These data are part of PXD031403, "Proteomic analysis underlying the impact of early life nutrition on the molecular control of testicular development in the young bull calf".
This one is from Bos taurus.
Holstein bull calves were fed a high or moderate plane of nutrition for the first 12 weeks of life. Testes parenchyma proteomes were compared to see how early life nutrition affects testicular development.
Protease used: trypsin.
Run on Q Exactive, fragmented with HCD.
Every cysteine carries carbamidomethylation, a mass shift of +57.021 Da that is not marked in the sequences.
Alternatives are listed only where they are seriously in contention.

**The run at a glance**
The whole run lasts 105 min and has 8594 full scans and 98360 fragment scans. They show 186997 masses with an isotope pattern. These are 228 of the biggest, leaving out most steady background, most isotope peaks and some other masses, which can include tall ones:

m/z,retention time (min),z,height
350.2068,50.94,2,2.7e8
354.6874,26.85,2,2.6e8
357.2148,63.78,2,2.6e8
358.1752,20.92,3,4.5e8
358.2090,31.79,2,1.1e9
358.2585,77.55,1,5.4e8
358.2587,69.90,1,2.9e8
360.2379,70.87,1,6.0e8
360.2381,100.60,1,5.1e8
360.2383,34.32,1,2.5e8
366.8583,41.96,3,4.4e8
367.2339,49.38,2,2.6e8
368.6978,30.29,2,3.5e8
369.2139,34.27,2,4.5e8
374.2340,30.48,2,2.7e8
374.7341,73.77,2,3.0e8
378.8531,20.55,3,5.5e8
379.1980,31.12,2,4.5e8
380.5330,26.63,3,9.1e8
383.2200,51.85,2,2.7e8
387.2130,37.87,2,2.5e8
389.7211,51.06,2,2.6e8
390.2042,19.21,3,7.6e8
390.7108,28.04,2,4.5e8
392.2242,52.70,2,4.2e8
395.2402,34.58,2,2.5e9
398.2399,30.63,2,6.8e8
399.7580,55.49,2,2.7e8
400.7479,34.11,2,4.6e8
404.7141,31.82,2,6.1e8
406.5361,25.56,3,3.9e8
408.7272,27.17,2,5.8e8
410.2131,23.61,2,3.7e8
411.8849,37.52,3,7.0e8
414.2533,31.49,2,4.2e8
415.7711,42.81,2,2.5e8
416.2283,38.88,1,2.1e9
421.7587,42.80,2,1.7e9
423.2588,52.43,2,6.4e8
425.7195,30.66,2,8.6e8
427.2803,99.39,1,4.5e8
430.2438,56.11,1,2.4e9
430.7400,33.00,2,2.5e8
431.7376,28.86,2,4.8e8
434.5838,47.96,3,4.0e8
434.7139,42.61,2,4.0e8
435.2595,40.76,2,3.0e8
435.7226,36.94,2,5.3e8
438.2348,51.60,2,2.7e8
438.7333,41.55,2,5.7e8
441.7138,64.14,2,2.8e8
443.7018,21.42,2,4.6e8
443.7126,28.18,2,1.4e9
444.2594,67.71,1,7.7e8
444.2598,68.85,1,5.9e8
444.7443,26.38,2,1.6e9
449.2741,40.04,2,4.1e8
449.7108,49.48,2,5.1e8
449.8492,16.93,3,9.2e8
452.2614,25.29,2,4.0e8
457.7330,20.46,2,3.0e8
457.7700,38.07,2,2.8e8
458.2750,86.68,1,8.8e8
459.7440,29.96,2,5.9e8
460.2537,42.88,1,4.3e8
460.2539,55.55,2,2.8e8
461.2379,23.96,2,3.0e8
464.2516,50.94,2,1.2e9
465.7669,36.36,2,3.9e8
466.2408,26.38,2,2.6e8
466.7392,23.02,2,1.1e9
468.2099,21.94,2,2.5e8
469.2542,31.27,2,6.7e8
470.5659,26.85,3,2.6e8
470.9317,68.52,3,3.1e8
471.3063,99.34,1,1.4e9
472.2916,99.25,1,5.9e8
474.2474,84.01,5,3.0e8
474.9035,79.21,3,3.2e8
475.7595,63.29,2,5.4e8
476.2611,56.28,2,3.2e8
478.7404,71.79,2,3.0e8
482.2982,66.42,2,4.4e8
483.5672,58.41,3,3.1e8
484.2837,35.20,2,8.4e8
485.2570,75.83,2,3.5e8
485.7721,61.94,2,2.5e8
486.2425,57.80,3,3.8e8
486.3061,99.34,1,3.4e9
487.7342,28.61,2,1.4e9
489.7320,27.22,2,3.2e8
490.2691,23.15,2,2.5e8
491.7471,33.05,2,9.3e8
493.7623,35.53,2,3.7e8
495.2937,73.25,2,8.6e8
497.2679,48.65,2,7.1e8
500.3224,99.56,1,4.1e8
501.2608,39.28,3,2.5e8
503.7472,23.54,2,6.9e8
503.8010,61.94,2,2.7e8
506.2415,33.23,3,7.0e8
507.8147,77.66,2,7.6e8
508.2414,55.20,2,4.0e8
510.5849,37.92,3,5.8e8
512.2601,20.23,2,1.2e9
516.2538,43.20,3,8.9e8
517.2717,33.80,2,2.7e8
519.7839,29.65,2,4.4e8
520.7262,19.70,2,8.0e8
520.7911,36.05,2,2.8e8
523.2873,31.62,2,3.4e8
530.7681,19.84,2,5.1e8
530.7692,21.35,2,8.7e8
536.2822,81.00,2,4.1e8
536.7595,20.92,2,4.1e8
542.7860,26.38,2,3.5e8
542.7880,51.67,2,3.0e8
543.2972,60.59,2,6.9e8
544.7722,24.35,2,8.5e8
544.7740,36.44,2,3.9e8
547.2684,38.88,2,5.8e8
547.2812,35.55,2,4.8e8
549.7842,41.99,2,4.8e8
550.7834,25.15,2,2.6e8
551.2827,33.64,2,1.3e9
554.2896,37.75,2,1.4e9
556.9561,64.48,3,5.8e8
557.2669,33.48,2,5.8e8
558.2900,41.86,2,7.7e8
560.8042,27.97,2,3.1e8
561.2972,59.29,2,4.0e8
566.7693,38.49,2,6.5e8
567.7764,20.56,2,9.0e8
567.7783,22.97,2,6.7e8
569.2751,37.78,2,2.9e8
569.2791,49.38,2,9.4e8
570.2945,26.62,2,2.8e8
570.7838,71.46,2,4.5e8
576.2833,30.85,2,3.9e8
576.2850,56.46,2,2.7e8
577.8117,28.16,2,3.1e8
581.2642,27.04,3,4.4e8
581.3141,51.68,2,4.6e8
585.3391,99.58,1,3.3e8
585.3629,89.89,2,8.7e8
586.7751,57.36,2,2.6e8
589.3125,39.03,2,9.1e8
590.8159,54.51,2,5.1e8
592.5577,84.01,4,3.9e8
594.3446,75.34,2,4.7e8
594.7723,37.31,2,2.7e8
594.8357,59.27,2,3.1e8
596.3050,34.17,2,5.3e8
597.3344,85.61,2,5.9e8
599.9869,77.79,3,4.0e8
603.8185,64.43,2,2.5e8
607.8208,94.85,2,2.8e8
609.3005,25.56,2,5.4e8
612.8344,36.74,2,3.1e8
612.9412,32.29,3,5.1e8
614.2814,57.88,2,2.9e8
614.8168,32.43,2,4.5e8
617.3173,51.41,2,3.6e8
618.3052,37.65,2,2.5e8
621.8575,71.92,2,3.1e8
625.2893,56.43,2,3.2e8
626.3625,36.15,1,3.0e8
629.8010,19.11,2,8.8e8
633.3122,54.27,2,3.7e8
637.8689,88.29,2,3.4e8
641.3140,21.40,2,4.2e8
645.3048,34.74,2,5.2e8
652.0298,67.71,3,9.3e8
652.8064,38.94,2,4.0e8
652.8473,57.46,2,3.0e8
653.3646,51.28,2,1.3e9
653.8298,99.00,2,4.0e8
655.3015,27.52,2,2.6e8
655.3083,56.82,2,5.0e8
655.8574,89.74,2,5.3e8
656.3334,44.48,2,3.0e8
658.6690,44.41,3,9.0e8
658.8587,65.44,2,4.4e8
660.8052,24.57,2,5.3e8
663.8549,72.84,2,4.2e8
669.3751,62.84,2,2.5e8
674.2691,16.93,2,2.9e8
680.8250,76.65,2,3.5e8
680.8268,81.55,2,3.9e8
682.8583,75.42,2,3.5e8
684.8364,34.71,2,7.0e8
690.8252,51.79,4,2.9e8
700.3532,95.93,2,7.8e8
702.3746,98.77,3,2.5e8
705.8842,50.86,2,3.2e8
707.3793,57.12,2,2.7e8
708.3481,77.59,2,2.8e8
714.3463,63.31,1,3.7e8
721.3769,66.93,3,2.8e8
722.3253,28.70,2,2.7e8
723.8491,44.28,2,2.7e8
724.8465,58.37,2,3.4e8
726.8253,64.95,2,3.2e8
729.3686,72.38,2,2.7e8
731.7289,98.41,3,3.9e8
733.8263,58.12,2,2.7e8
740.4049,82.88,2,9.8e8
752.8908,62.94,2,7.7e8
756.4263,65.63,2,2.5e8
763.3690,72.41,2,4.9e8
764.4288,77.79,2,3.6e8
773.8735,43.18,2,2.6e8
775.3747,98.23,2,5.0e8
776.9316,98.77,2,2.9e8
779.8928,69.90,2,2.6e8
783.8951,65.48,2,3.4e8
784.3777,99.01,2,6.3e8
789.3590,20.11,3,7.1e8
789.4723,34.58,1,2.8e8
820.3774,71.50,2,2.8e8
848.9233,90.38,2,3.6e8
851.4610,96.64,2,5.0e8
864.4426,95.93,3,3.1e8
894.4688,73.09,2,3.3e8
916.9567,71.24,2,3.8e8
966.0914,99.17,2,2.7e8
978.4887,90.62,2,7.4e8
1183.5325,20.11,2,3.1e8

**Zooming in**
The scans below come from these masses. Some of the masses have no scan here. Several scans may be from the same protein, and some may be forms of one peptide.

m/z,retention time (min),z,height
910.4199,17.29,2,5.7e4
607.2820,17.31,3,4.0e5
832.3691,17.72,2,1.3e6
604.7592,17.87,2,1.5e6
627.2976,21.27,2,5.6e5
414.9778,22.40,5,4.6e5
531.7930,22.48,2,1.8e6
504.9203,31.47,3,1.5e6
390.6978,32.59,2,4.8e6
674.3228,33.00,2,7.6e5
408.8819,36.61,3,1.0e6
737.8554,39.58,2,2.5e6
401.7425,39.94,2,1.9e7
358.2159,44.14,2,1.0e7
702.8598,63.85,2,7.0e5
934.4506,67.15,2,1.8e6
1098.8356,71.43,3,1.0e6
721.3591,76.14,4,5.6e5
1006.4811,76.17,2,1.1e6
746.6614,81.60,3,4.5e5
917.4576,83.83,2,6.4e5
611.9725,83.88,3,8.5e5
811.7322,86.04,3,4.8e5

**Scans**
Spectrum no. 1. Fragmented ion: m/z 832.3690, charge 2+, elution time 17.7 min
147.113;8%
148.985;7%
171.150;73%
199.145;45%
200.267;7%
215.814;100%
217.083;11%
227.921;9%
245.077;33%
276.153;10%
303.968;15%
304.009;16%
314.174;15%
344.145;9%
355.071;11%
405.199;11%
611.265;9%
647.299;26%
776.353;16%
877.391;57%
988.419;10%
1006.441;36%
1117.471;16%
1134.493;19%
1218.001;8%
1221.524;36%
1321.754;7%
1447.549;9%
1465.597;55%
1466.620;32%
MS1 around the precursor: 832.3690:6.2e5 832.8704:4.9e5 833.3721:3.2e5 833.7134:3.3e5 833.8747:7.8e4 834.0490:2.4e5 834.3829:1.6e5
Interpretation: VVDESQETENQEEK
P(correct): 99%
Next best: nothing close
Source protein: WD repeat and HMG-box DNA-binding protein 1 (WDHD1, E1B7F5)
Assigned peaks:
* 171.150 = a(2)
* 877.391 = y(7)
* 1465.597 = y(12)
* 199.145 = b(2)
* 1221.524 = y(10)
* 1006.441 = y(8)
* 245.077 = internal DE
* 647.299 = y(5)
* 1134.493 = y(9)
* 1117.471 = y(9)-NH3
* 314.174 = b(3)
* 405.199 = y(3)
* 217.083 = internal ES
* 276.153 = y(2)
* 988.419 = y(8)-H2O
* 344.145 = internal VDE
* 611.265 = y(10)(2+)
* 147.113 = y(1)

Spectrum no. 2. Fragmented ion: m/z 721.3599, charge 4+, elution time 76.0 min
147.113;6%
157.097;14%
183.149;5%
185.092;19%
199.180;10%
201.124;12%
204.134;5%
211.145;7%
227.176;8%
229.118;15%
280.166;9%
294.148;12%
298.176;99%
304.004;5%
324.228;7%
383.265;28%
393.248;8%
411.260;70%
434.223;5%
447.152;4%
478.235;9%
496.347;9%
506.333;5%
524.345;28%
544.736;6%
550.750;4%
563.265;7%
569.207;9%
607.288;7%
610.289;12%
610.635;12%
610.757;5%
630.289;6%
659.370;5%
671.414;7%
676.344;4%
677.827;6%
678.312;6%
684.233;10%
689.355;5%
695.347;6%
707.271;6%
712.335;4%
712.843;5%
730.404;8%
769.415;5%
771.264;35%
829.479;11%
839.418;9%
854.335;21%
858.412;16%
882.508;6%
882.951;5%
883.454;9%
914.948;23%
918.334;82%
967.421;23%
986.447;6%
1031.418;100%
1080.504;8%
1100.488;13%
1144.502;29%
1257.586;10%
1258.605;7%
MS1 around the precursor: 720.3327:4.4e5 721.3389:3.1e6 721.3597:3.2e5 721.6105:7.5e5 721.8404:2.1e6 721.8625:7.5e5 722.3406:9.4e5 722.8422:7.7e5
Interpretation: NSASHVVYPVPGNLEEEEWVRPVM[+15.9949]K
P(correct): 90%
Next best: nothing close
Source protein: SWI/SNF related, matrix associated, actin dependent regulator of chromatin subfamily c member 2 (SMARCC2, F1N4N6)
Assigned peaks:
* 914.948 = y(15)(2+)
* 858.412 = b(8)
* 294.148 = y(2)
* 883.454 = y(15)-CH4SO(2+)+i
* 478.235 = b(9)(2+)
* 695.347 = b(7)
* 147.113 = y(1)
* 882.951 = y(15)-CH4SO(2+)
Likely co-fragmented peptide: SPLIIFSDCDM[+15.9949]K (2+), giving b(2) 185.092, b(3) 298.176, b(4) 411.260, b(5) 524.345, y(4) 569.207, b(6) 671.414, y(5) 684.233, y(6) 771.264, y(7) 918.334, y(8) 1031.418, y(9) 1144.502, y(10) 1257.586

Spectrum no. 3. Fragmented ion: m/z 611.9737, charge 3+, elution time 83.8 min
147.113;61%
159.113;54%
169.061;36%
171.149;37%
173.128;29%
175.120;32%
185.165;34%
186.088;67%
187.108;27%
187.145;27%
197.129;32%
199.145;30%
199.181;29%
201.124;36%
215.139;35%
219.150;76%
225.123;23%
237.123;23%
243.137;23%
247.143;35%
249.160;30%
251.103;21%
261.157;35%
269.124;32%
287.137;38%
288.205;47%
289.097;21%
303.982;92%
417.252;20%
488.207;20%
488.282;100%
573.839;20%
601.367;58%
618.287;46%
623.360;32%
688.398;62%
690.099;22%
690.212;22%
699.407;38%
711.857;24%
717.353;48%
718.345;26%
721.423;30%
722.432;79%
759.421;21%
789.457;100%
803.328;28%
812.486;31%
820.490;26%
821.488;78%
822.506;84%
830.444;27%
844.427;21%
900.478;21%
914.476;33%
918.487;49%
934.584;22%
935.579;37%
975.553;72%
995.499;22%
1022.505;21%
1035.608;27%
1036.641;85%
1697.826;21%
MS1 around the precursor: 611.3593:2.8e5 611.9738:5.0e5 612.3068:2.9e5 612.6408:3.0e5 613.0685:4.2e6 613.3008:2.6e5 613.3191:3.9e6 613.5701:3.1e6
Interpretation: SVCQAQELETSLAELR
P(correct): 99%
Next best: nothing close
Source protein: Golgin A2 (GOLGA2, A0A3Q1LTM9)
Assigned peaks:
* 789.457 = y(7)
* 488.282 = y(4)
* 688.398 = y(6)
* 601.367 = y(5)
* 159.113 = a(2)
* 918.487 = y(8)
* 288.205 = y(2)
* 175.120 = y(1)
* 803.328 = b(7)
* 187.108 = b(2)
* 900.478 = y(8)-H2O
* 417.252 = y(3)

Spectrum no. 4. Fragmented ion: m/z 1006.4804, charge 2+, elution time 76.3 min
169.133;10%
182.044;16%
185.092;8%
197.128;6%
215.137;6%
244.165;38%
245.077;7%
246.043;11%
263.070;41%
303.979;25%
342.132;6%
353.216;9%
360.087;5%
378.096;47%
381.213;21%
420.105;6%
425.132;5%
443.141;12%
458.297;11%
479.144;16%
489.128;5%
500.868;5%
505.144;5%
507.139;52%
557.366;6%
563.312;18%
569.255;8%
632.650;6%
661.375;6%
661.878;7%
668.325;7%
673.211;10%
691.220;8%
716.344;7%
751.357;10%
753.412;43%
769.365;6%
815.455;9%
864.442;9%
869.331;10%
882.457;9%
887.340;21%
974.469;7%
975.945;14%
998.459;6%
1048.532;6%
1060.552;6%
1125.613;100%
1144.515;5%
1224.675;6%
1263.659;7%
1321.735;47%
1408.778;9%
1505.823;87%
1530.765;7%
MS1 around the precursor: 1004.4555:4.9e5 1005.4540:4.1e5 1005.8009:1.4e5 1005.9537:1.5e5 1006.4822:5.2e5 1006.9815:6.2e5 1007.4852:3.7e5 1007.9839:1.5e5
Interpretation: DM[+15.9949]DEPSPVPNVEEVTLPK
P(correct): 99%
Next best: nothing close
Source protein: SWI/SNF related, matrix associated, actin dependent regulator of chromatin subfamily c member 2 (SMARCC2, F1N4N6)
Assigned peaks:
* 1125.613 = y(10)
* 1505.823 = y(14)
* 507.139 = b(4)
* 378.096 = b(3)
* 1321.735 = y(12)
* 753.412 = y(14)(2+)
* 263.070 = b(2)
* 244.165 = y(2)
* 381.213 = internal PSPV
* 887.340 = b(8)
* 563.312 = y(10)(2+)
* 479.144 = a(4)
* 443.141 = b(4)-CH4SO
* 458.297 = y(4)
* 673.211 = b(6)-H2O
* 869.331 = b(8)-H2O
* 169.133 = internal PV-CO
* 1408.778 = y(13)
* 815.455 = y(7)
* 691.220 = b(6)
* 569.255 = internal PNVEE
* 185.092 = internal PS
* 668.325 = internal PNVEEV
* 661.878 = y(12)(2+)+i
* 245.077 = internal DE
* 197.128 = internal PV
* 557.366 = y(5)
* 1224.675 = y(11)
* 661.375 = y(12)(2+)
* 342.132 = internal DEP
* 215.137 = internal TL
* 360.087 = b(3)-H2O
* 489.128 = b(4)-H2O

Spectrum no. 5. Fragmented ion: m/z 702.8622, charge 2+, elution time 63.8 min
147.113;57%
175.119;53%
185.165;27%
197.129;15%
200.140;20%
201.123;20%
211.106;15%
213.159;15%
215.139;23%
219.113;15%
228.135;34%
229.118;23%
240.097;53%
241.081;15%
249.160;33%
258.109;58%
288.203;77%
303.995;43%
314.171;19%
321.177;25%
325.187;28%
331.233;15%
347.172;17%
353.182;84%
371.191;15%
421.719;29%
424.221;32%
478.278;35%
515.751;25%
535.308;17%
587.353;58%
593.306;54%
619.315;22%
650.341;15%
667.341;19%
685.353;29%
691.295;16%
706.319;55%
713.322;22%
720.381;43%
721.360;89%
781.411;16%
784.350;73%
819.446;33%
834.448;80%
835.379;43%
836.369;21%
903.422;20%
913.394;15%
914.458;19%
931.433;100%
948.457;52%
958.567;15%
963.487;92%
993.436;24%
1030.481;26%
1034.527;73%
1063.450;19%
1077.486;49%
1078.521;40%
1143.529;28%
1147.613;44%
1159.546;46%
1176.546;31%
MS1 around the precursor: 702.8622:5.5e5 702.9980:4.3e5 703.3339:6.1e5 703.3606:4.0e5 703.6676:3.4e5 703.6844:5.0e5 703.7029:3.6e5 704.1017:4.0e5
Interpretation: EQLAELQN[+0.9840]GFVR
P(correct): 99%
Next best: nothing close
Source protein: Golgin A2 (GOLGA2, A0A3Q1LTM9)
Assigned peaks:
* 963.487 = y(8)
* 721.360 = y(6)
* 353.182 = b(3)-H2O
* 834.448 = y(7)
* 1034.527 = y(9)
* 258.109 = b(2)
* 593.306 = y(5)
* 240.097 = b(2)-H2O
* 175.119 = y(1)
* 1147.613 = y(10)
* 478.278 = y(4)
* 424.221 = b(4)-H2O
* 314.171 = internal LAE
* 241.081 = b(2)-NH3
* 371.191 = b(3)

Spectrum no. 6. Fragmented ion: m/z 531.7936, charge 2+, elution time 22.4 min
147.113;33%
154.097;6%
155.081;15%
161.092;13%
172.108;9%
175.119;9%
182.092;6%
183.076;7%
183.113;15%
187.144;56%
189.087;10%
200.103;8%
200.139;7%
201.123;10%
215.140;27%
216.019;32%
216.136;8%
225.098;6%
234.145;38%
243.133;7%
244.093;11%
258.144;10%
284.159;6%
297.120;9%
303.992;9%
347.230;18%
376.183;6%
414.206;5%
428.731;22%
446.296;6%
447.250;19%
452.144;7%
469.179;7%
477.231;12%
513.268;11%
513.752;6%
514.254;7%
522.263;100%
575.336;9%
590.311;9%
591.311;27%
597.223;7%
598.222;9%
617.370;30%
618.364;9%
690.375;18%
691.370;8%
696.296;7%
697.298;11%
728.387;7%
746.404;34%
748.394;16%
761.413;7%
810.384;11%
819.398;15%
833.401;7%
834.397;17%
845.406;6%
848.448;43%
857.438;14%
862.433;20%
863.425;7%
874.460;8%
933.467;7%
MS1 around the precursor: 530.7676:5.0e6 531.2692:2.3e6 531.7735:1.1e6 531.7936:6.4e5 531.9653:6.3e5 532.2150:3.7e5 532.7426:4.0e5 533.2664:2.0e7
Interpretation: TLSAVSTQQK
P(correct): 99%
Next best: nothing close
Source protein: Golgin A2 (GOLGA2, A0A3Q1LTM9)
Assigned peaks:
* 187.144 = a(2)
* 848.448 = y(8)
* 147.113 = y(1)
* 215.140 = b(2)
* 591.311 = y(5)
* 690.375 = y(6)
* 258.144 = y(2)-NH3
* 761.413 = y(7)
* 284.159 = b(3)-H2O
Likely co-fragmented peptide: QVDQLTNDK (2+), giving y(3) 376.183, y(4) 477.231, y(5) 590.311, y(7) 833.401

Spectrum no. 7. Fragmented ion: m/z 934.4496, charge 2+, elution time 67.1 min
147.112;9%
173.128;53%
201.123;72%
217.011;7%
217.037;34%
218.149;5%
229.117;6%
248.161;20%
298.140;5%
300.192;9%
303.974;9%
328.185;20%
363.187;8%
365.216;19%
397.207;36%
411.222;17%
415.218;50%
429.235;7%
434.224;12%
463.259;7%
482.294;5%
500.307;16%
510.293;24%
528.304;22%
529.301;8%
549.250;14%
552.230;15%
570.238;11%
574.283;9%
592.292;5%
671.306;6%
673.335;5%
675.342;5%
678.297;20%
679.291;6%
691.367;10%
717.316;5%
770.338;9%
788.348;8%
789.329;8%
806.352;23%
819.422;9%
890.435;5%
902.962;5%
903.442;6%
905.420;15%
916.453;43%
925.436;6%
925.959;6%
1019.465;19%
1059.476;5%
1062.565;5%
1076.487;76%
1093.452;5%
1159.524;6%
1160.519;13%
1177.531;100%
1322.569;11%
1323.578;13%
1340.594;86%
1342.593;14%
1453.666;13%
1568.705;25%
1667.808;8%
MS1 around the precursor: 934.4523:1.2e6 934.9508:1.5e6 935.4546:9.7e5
Interpretation: SIVDLYTGNVQEDADTK
P(correct): 99%
Next best: nothing close
Source protein: Endoplasmic reticulum oxidoreductase 1 beta (ERO1B, A0AAA9S6N7)
Assigned peaks:
* 1177.531 = y(11)
* 1340.594 = y(12)
* 1076.487 = y(10)
* 201.123 = b(2)
* 173.128 = a(2)
* 415.218 = b(4)
* 397.207 = b(4)-H2O
* 1568.705 = y(14)
* 510.293 = b(5)-H2O
* 806.352 = y(7)
* 528.304 = b(5)
* 328.185 = internal IVD
* 248.161 = y(2)
* 678.297 = y(6)
* 1019.465 = y(9)
* 500.307 = a(5)
* 905.420 = y(8)
* 549.250 = y(5)
* 1453.666 = y(13)
* 1323.578 = y(12)-NH3
* 1160.519 = y(11)-NH3
* 434.224 = y(4)
* 691.367 = b(6)
* 300.192 = b(3)
* 147.112 = y(1)
* 788.348 = y(7)-H2O
* 363.187 = y(3)
* 789.329 = y(7)-NH3
* 925.436 = p-H2O(2+)
* 1159.524 = y(11)-H2O
* 229.117 = internal DL

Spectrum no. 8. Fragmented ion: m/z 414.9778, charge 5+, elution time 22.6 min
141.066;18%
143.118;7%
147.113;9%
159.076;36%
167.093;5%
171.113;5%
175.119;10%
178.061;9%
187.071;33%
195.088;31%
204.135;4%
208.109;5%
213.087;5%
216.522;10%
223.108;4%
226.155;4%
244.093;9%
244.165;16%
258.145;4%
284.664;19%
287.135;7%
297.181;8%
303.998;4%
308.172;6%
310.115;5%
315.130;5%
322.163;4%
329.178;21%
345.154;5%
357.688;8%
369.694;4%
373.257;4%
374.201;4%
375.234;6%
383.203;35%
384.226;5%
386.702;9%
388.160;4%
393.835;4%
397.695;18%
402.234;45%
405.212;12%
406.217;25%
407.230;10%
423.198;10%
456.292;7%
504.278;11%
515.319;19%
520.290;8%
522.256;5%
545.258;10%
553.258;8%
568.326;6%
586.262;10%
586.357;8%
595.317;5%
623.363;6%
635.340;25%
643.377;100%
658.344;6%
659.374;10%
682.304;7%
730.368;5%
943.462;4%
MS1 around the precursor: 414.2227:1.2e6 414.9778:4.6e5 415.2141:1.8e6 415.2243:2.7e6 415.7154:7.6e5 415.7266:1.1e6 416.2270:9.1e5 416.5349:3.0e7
Interpretation: none found
Several fragments fit a peptide of similar m/z: GHLDYPK (2+), giving y(1) 147.113, b(2) 195.088, y(2) 244.165, b(3) 308.172, y(3) 407.230, b(4) 423.198, y(4) 522.256, b(5) 586.262, y(5) 635.340

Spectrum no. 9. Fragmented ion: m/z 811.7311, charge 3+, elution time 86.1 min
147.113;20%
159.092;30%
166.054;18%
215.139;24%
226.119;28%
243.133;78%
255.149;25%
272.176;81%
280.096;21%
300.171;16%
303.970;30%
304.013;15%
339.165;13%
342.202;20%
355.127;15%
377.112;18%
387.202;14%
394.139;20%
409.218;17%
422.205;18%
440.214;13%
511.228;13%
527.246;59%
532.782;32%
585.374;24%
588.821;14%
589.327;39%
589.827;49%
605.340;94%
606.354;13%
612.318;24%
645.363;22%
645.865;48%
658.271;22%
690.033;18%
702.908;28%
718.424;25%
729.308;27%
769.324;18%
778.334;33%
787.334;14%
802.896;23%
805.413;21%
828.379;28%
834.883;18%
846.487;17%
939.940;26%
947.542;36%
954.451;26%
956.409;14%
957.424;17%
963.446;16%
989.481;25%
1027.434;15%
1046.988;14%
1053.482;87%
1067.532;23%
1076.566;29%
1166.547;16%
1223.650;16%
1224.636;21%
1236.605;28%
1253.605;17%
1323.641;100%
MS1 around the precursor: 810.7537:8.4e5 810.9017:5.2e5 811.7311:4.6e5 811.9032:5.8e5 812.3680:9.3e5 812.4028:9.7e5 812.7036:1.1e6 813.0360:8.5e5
Interpretation: LEVPTDGNAGLLAEPQVAM[+15.9949]FCGK
P(correct): 90%
Next best: nothing close
Source protein: Amyloid-beta A4 protein (APP, A0A3Q1LUG2)
Assigned peaks:
* 1053.482 = y(9)
* 243.133 = b(2)
* 527.246 = y(9)(2+)
* 828.379 = y(7)
* 729.308 = y(6)
* 954.451 = b(10)
* 989.481 = y(9)-CH4SO
* 215.139 = a(2)
* 1067.532 = b(11)
* 658.271 = y(5)
* 342.202 = b(3)
* 147.113 = y(1)
* 511.228 = y(4)

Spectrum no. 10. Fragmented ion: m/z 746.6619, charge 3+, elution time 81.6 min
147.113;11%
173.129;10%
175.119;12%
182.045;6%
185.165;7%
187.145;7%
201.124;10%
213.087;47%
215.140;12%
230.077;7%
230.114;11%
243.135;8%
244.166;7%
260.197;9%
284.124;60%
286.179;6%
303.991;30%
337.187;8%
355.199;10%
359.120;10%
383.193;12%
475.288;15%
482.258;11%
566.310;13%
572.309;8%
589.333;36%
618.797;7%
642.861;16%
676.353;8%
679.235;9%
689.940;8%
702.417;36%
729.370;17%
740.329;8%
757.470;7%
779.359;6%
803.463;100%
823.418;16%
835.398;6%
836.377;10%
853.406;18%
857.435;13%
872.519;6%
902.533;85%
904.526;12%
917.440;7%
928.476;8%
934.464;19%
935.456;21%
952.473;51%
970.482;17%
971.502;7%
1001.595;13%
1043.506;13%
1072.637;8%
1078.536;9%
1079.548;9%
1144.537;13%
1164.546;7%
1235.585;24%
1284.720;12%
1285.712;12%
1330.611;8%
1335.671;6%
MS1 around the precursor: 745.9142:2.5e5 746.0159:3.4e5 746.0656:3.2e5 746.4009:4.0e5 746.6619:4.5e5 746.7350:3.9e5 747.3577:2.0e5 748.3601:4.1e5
Interpretation: unknown
Several fragments fit a peptide of similar m/z: VLNGPEGEGVPDAVVTLNSQIK (3+), giving y(1) 147.113, y(2) 260.197, y(4) 475.288, y(5) 589.333, y(6) 702.417, y(7) 803.463, b(9) 853.406, y(8) 902.533, b(10) 952.473, y(9) 1001.595, y(10) 1072.637, b(12) 1164.546, b(13) 1235.585, y(12) 1284.720

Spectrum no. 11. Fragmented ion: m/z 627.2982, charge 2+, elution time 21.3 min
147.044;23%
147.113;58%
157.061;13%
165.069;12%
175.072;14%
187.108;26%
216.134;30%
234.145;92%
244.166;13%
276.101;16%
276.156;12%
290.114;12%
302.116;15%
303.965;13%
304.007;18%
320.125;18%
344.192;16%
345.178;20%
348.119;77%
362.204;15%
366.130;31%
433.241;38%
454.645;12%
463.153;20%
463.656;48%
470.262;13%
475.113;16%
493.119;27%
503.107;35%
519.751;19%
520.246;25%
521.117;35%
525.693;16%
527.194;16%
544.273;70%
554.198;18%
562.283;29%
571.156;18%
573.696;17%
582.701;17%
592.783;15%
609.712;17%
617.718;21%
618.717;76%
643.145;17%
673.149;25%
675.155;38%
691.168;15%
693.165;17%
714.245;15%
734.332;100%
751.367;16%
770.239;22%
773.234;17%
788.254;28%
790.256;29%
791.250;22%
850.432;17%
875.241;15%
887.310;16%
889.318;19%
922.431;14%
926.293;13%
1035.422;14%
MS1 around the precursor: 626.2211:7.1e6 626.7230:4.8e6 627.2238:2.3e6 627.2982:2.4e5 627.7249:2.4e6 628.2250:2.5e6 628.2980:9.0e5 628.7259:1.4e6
Interpretation: M[+15.9949]QQVLEQM[+15.9949]SK
P(correct): 95%
Next best: M[+15.9949]QQVLEM[+15.9949]QSK, 5%
Source protein: Golgin A2 (GOLGA2, A0A3Q1LTM9)
Assigned peaks for the leading candidate:
* 234.145 = y(2)
* 147.113 = y(1)
* 216.134 = y(2)-H2O
* 850.432 = y(7)
* 751.367 = y(6)
* 276.101 = b(2)
* 470.262 = internal QVLE

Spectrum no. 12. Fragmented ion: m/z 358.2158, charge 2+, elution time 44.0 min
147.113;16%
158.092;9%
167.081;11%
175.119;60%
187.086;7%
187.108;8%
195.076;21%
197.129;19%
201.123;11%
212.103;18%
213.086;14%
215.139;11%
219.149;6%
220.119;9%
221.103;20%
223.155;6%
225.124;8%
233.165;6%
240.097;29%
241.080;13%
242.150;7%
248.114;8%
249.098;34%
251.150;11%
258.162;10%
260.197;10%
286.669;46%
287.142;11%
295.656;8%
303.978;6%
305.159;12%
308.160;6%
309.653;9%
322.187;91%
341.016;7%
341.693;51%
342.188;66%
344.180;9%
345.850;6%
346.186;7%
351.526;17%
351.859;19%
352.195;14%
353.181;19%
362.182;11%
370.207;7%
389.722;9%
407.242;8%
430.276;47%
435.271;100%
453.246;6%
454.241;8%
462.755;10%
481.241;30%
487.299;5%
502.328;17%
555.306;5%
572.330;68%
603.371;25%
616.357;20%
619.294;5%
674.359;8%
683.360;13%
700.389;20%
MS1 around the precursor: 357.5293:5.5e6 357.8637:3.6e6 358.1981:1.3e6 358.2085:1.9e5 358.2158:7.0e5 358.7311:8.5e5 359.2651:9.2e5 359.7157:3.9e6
Interpretation: none found

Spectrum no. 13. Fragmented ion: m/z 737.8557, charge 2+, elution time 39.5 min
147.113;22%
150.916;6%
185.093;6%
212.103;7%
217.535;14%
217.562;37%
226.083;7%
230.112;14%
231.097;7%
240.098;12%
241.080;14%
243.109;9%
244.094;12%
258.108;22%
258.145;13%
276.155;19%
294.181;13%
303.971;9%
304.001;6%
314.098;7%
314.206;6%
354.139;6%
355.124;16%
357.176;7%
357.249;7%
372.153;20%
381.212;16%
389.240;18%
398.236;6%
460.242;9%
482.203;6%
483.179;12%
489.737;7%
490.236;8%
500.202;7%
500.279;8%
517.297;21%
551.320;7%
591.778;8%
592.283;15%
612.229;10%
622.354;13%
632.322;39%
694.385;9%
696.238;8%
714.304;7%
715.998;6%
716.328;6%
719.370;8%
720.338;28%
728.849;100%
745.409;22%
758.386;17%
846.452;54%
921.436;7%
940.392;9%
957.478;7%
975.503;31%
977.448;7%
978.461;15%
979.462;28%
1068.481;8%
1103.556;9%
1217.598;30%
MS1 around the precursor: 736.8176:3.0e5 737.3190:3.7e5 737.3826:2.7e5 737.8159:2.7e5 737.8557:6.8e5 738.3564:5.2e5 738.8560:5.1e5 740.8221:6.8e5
Interpretation: QENQETLDQLEK
P(correct): 99%
Next best: nothing close
Source protein: Golgin A2 (GOLGA2, A0A3Q1LTM9)
Assigned peaks:
* 728.849 = p-H2O(2+)
* 846.452 = y(7)
* 632.322 = y(5)
* 975.503 = y(8)
* 1217.598 = y(10)
* 147.113 = y(1)
* 745.409 = y(6)
* 258.108 = b(2)
* 517.297 = y(4)
* 372.153 = b(3)
* 276.155 = y(2)
* 389.240 = y(3)
* 355.124 = b(3)-NH3
* 241.080 = b(2)-NH3
* 230.112 = a(2)
* 258.145 = y(2)-H2O
* 483.179 = b(4)-NH3
* 240.098 = b(2)-H2O
* 244.094 = internal EN
* 612.229 = b(5)-NH3
* 940.392 = b(8)-H2O
* 1103.556 = y(9)
* 243.109 = internal NQ
* 357.176 = internal LDQ
* 226.083 = internal EN-H2O
* 231.097 = internal ET
* 482.203 = b(4)-H2O
* 354.139 = b(3)-H2O

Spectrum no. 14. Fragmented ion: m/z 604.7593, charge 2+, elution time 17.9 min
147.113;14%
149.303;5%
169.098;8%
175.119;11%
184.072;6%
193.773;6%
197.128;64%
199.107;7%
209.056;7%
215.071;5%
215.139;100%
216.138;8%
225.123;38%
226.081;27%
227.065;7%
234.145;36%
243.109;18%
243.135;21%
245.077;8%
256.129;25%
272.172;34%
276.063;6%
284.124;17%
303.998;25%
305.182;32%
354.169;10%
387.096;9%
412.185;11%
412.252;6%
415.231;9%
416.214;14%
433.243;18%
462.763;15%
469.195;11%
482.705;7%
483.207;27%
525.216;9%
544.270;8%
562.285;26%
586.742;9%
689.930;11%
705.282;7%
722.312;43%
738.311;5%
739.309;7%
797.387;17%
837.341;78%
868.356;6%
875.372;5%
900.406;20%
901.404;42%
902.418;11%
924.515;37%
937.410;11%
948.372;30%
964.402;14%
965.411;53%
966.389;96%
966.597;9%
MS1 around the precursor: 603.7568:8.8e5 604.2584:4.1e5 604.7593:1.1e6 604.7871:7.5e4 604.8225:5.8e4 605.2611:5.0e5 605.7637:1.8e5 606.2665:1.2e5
Interpretation: ELEDCEQASK
P(correct): 99%
Next best: nothing close
Source protein: Endoplasmic reticulum oxidoreductase 1 beta (ERO1B, A0AAA9S6N7)
Assigned peaks:
* 215.139 = a(2)
* 966.389 = y(8)
* 837.341 = y(7)
* 722.312 = y(6)
* 225.123 = b(2)-H2O
* 234.145 = y(2)
* 305.182 = y(3)
* 948.372 = y(8)-H2O
* 562.285 = y(5)
* 243.135 = b(2)
* 433.243 = y(4)
* 416.214 = y(4)-NH3
* 147.113 = y(1)
* 469.195 = b(4)-H2O
* 354.169 = b(3)-H2O
* 415.231 = y(4)-H2O
* 544.270 = y(5)-H2O
* 216.138 = y(2)-H2O
* 245.077 = internal ED
* 227.065 = internal ED-H2O
* 705.282 = y(6)-NH3
* 276.063 = internal DC

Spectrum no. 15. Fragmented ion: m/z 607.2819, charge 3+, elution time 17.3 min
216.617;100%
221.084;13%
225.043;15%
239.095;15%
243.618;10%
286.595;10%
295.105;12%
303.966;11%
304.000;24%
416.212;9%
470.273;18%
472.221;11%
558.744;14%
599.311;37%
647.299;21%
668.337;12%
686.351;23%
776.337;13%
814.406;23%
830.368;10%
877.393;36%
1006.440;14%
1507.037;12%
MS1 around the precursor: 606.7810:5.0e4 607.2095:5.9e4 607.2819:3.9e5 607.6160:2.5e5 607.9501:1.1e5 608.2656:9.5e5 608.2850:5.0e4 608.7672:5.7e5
Compared with scan 1, the neutral mass is about 156.10 Da heavier. The peaks in common include that scan's y(5), y(7) and y(8). Moved by the same mass: that scan's b(3) to 470.273 (b(4) here).
Interpretation: RVVDESQETENQEEK
P(correct): 99%
Next best: nothing close
Source protein: WD repeat and HMG-box DNA-binding protein 1 (WDHD1, E1B7F5)
Assigned peaks:
* 599.311 = b(5)
* 877.393 = y(7)
* 814.406 = b(7)
* 686.351 = b(6)
* 647.299 = y(5)
* 470.273 = b(4)
* 558.744 = y(9)-H2O(2+)
* 1006.440 = y(8)
* 776.337 = y(6)
* 668.337 = b(6)-H2O
* 472.221 = b(8)(2+)

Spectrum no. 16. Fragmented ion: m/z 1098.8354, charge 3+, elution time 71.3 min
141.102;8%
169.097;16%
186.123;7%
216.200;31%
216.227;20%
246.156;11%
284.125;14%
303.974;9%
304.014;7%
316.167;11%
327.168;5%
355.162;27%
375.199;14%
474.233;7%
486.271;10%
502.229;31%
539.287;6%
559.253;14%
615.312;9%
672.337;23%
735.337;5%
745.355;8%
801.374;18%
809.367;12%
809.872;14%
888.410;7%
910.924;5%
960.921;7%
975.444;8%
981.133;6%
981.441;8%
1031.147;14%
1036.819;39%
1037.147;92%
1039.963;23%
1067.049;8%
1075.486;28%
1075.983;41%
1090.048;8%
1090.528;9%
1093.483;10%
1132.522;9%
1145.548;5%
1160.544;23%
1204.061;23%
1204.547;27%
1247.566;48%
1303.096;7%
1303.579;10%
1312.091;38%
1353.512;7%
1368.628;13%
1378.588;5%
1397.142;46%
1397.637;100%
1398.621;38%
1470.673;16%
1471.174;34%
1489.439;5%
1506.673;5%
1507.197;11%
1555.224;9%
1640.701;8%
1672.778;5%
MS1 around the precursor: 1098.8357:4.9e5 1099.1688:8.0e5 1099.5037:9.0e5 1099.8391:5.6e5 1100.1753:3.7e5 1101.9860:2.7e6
Interpretation: ADPAFGLESSGIAGTTSDEPERIEESGTDEAR
P(correct): 90%
Next best: nothing close
Source protein: SWI/SNF related, matrix associated, actin dependent regulator of chromatin subfamily c member 2 (SMARCC2, F1N4N6)
Assigned peaks:
* 1397.637 = y(27)(2+)+i
* 1037.147 = y(30)(3+)+i
* 1247.566 = y(24)(2+)
* 1397.142 = y(27)(2+)
* 1075.983 = y(20)(2+)+i
* 1036.819 = y(30)(3+)
* 1312.091 = y(25)(2+)
* 1471.174 = y(28)(2+)+i
* 502.229 = b(5)
* 1075.486 = y(20)(2+)
* 355.162 = b(4)
* 672.337 = b(7)
* 1204.061 = y(23)(2+)
* 1160.544 = y(22)(2+)
* 1039.963 = y(19)(2+)
* 801.374 = b(8)
* 1470.673 = y(28)(2+)
* 169.097 = internal PA
* 809.872 = y(14)(2+)+i
* 375.199 = y(3)
* 559.253 = b(6)
* 284.125 = b(3)
* 1368.628 = y(26)(2+)
* 809.367 = y(14)(2+)
* 246.156 = y(2)
* 316.167 = internal PAF
* 1303.579 = y(25)-NH3(2+)
* 486.271 = internal PAFGL
* 615.312 = internal PAFGLE
* 975.444 = b(10)
* 141.102 = internal PA-CO
* 474.233 = a(5)
* 960.921 = y(17)(2+)
* 888.410 = b(9)
* 1303.096 = y(25)-H2O(2+)
* 735.337 = y(7)
* 1145.548 = b(12)
* 327.168 = a(4)

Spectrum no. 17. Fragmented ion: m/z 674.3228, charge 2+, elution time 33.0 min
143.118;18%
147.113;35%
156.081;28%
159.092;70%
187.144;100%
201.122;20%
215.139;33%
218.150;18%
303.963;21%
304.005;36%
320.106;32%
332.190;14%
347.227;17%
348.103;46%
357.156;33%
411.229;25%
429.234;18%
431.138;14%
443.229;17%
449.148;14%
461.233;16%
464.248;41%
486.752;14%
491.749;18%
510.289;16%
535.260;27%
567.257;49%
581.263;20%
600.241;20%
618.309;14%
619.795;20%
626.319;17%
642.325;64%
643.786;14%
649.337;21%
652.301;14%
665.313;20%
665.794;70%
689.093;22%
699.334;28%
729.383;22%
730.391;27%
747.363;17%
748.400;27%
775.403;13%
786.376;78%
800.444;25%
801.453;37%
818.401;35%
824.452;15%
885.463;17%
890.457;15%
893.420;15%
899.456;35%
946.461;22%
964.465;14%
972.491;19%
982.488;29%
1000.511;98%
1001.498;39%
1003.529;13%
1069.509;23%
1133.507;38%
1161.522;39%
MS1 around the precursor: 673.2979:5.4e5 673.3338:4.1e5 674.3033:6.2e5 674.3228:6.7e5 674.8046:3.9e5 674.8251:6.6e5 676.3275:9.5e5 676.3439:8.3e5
Interpretation: unknown

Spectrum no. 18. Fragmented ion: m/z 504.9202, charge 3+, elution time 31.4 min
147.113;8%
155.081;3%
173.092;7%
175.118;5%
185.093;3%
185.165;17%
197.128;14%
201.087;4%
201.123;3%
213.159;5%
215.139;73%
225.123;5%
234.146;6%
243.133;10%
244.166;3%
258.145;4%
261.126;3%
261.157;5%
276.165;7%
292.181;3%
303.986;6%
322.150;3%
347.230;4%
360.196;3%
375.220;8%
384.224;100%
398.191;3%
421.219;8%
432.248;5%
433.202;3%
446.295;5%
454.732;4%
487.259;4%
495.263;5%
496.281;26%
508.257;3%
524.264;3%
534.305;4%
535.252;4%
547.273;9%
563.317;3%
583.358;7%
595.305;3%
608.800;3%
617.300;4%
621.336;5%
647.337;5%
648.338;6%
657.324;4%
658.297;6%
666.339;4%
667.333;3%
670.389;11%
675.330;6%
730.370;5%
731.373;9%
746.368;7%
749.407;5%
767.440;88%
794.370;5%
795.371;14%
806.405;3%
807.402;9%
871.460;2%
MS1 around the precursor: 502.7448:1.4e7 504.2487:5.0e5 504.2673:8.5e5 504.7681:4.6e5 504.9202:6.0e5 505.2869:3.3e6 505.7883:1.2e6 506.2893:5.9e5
Interpretation: LCHLAATAQDGVEK
P(correct): 90%
Next best: nothing close
Source protein: Golgin A2 (GOLGA2, A0A3Q1LTM9)
Assigned peaks:
* 547.273 = y(5)
* 375.220 = y(3)
* 147.113 = y(1)
* 746.368 = y(7)
* 675.330 = y(6)
* 658.297 = y(6)-NH3
* 432.248 = y(4)
* 657.324 = y(6)-H2O
* 666.339 = b(6)
* 258.145 = y(2)-H2O
* 595.305 = b(5)
* 524.264 = b(4)
Likely co-fragmented peptide: EIPSHVLSK (2+), giving y(2) 234.146, b(2) 243.133, y(3) 347.230, y(4) 446.295, y(5) 583.358, y(6) 670.389, y(7) 767.440

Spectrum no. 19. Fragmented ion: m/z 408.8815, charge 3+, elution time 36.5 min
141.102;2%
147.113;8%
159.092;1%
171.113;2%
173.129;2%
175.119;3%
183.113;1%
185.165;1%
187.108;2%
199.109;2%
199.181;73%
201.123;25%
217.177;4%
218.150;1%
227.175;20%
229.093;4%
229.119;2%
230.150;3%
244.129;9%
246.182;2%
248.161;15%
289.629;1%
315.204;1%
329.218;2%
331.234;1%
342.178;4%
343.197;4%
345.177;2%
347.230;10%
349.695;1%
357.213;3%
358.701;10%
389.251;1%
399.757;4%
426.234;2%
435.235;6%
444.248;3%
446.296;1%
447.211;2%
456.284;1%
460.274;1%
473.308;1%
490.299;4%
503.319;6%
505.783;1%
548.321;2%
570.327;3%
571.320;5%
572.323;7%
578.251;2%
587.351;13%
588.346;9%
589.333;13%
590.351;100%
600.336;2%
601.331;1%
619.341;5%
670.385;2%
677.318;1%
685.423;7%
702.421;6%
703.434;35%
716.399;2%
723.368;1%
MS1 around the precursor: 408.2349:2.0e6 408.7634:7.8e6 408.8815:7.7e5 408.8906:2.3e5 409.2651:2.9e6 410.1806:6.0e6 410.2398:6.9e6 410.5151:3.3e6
Interpretation: THAHMVIPYR
P(correct): 90%
Next best: nothing close
Source protein: Amyloid-beta A4 protein (APP, A0A3Q1LUG2)
Assigned peaks:
* 435.235 = y(3)
* 175.119 = y(1)
* 447.211 = b(4)
* 548.321 = y(4)
* 578.251 = b(5)
* 289.629 = b(5)(2+)
* 677.318 = b(6)

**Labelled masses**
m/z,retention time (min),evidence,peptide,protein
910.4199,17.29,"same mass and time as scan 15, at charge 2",RVVDESQETENQEEK,WDHD1
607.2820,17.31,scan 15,RVVDESQETENQEEK,WDHD1
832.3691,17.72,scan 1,VVDESQETENQEEK,WDHD1
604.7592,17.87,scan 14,ELEDCEQASK,ERO1B
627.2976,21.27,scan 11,M[+15.9949]QQVLEQM[+15.9949]SK,GOLGA2
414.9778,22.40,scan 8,not assigned,-
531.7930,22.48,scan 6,TLSAVSTQQK,GOLGA2
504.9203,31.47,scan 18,LCHLAATAQDGVEK,GOLGA2
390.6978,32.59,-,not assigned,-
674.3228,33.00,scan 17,not assigned,-
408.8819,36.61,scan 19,THAHMVIPYR,APP
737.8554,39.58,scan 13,QENQETLDQLEK,GOLGA2
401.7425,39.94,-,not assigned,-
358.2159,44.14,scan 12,not assigned,-
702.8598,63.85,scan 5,EQLAELQN[+0.9840]GFVR,GOLGA2
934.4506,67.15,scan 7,SIVDLYTGNVQEDADTK,ERO1B
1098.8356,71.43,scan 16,ADPAFGLESSGIAGTTSDEPERIEESGTDEAR,SMARCC2
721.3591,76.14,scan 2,NSASHVVYPVPGNLEEEEWVRPVM[+15.9949]K,SMARCC2
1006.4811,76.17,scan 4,DM[+15.9949]DEPSPVPNVEEVTLPK,SMARCC2
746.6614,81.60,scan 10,not assigned,-
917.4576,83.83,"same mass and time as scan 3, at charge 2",SVCQAQELETSLAELR,GOLGA2
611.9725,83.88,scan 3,SVCQAQELETSLAELR,GOLGA2
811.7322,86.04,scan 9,LEVPTDGNAGLLAEPQVAM[+15.9949]FCGK,APP

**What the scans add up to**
- Scans 1 and 15: 2 peptides of WD repeat and HMG-box DNA-binding protein 1 (WDHD1, E1B7F5). These scans cover residues 1084-1098 of its 1127 residues.
- Scans 2, 4 and 16: 3 peptides of SWI/SNF related, matrix associated, actin dependent regulator of chromatin subfamily c member 2 (SMARCC2, F1N4N6). These scans cover residues 172-196, 342-359 and 729-760 of its 1212 residues.
- Scans 3, 5, 6, 11, 13 and 18: 6 peptides of Golgin A2 (GOLGA2, A0A3Q1LTM9). These scans cover residues 219-230, 305-314, 444-453, 461-476, 580-591 and 799-812 of its 1032 residues.
- Scans 7 and 14: 2 peptides of Endoplasmic reticulum oxidoreductase 1 beta (ERO1B, A0AAA9S6N7). These scans cover residues 147-156 and 345-361 of its 488 residues.
- Scans 9 and 19: 2 peptides of Amyloid-beta A4 protein (APP, A0A3Q1LUG2). These scans cover residues 18-40 and 107-116 of its 770 residues.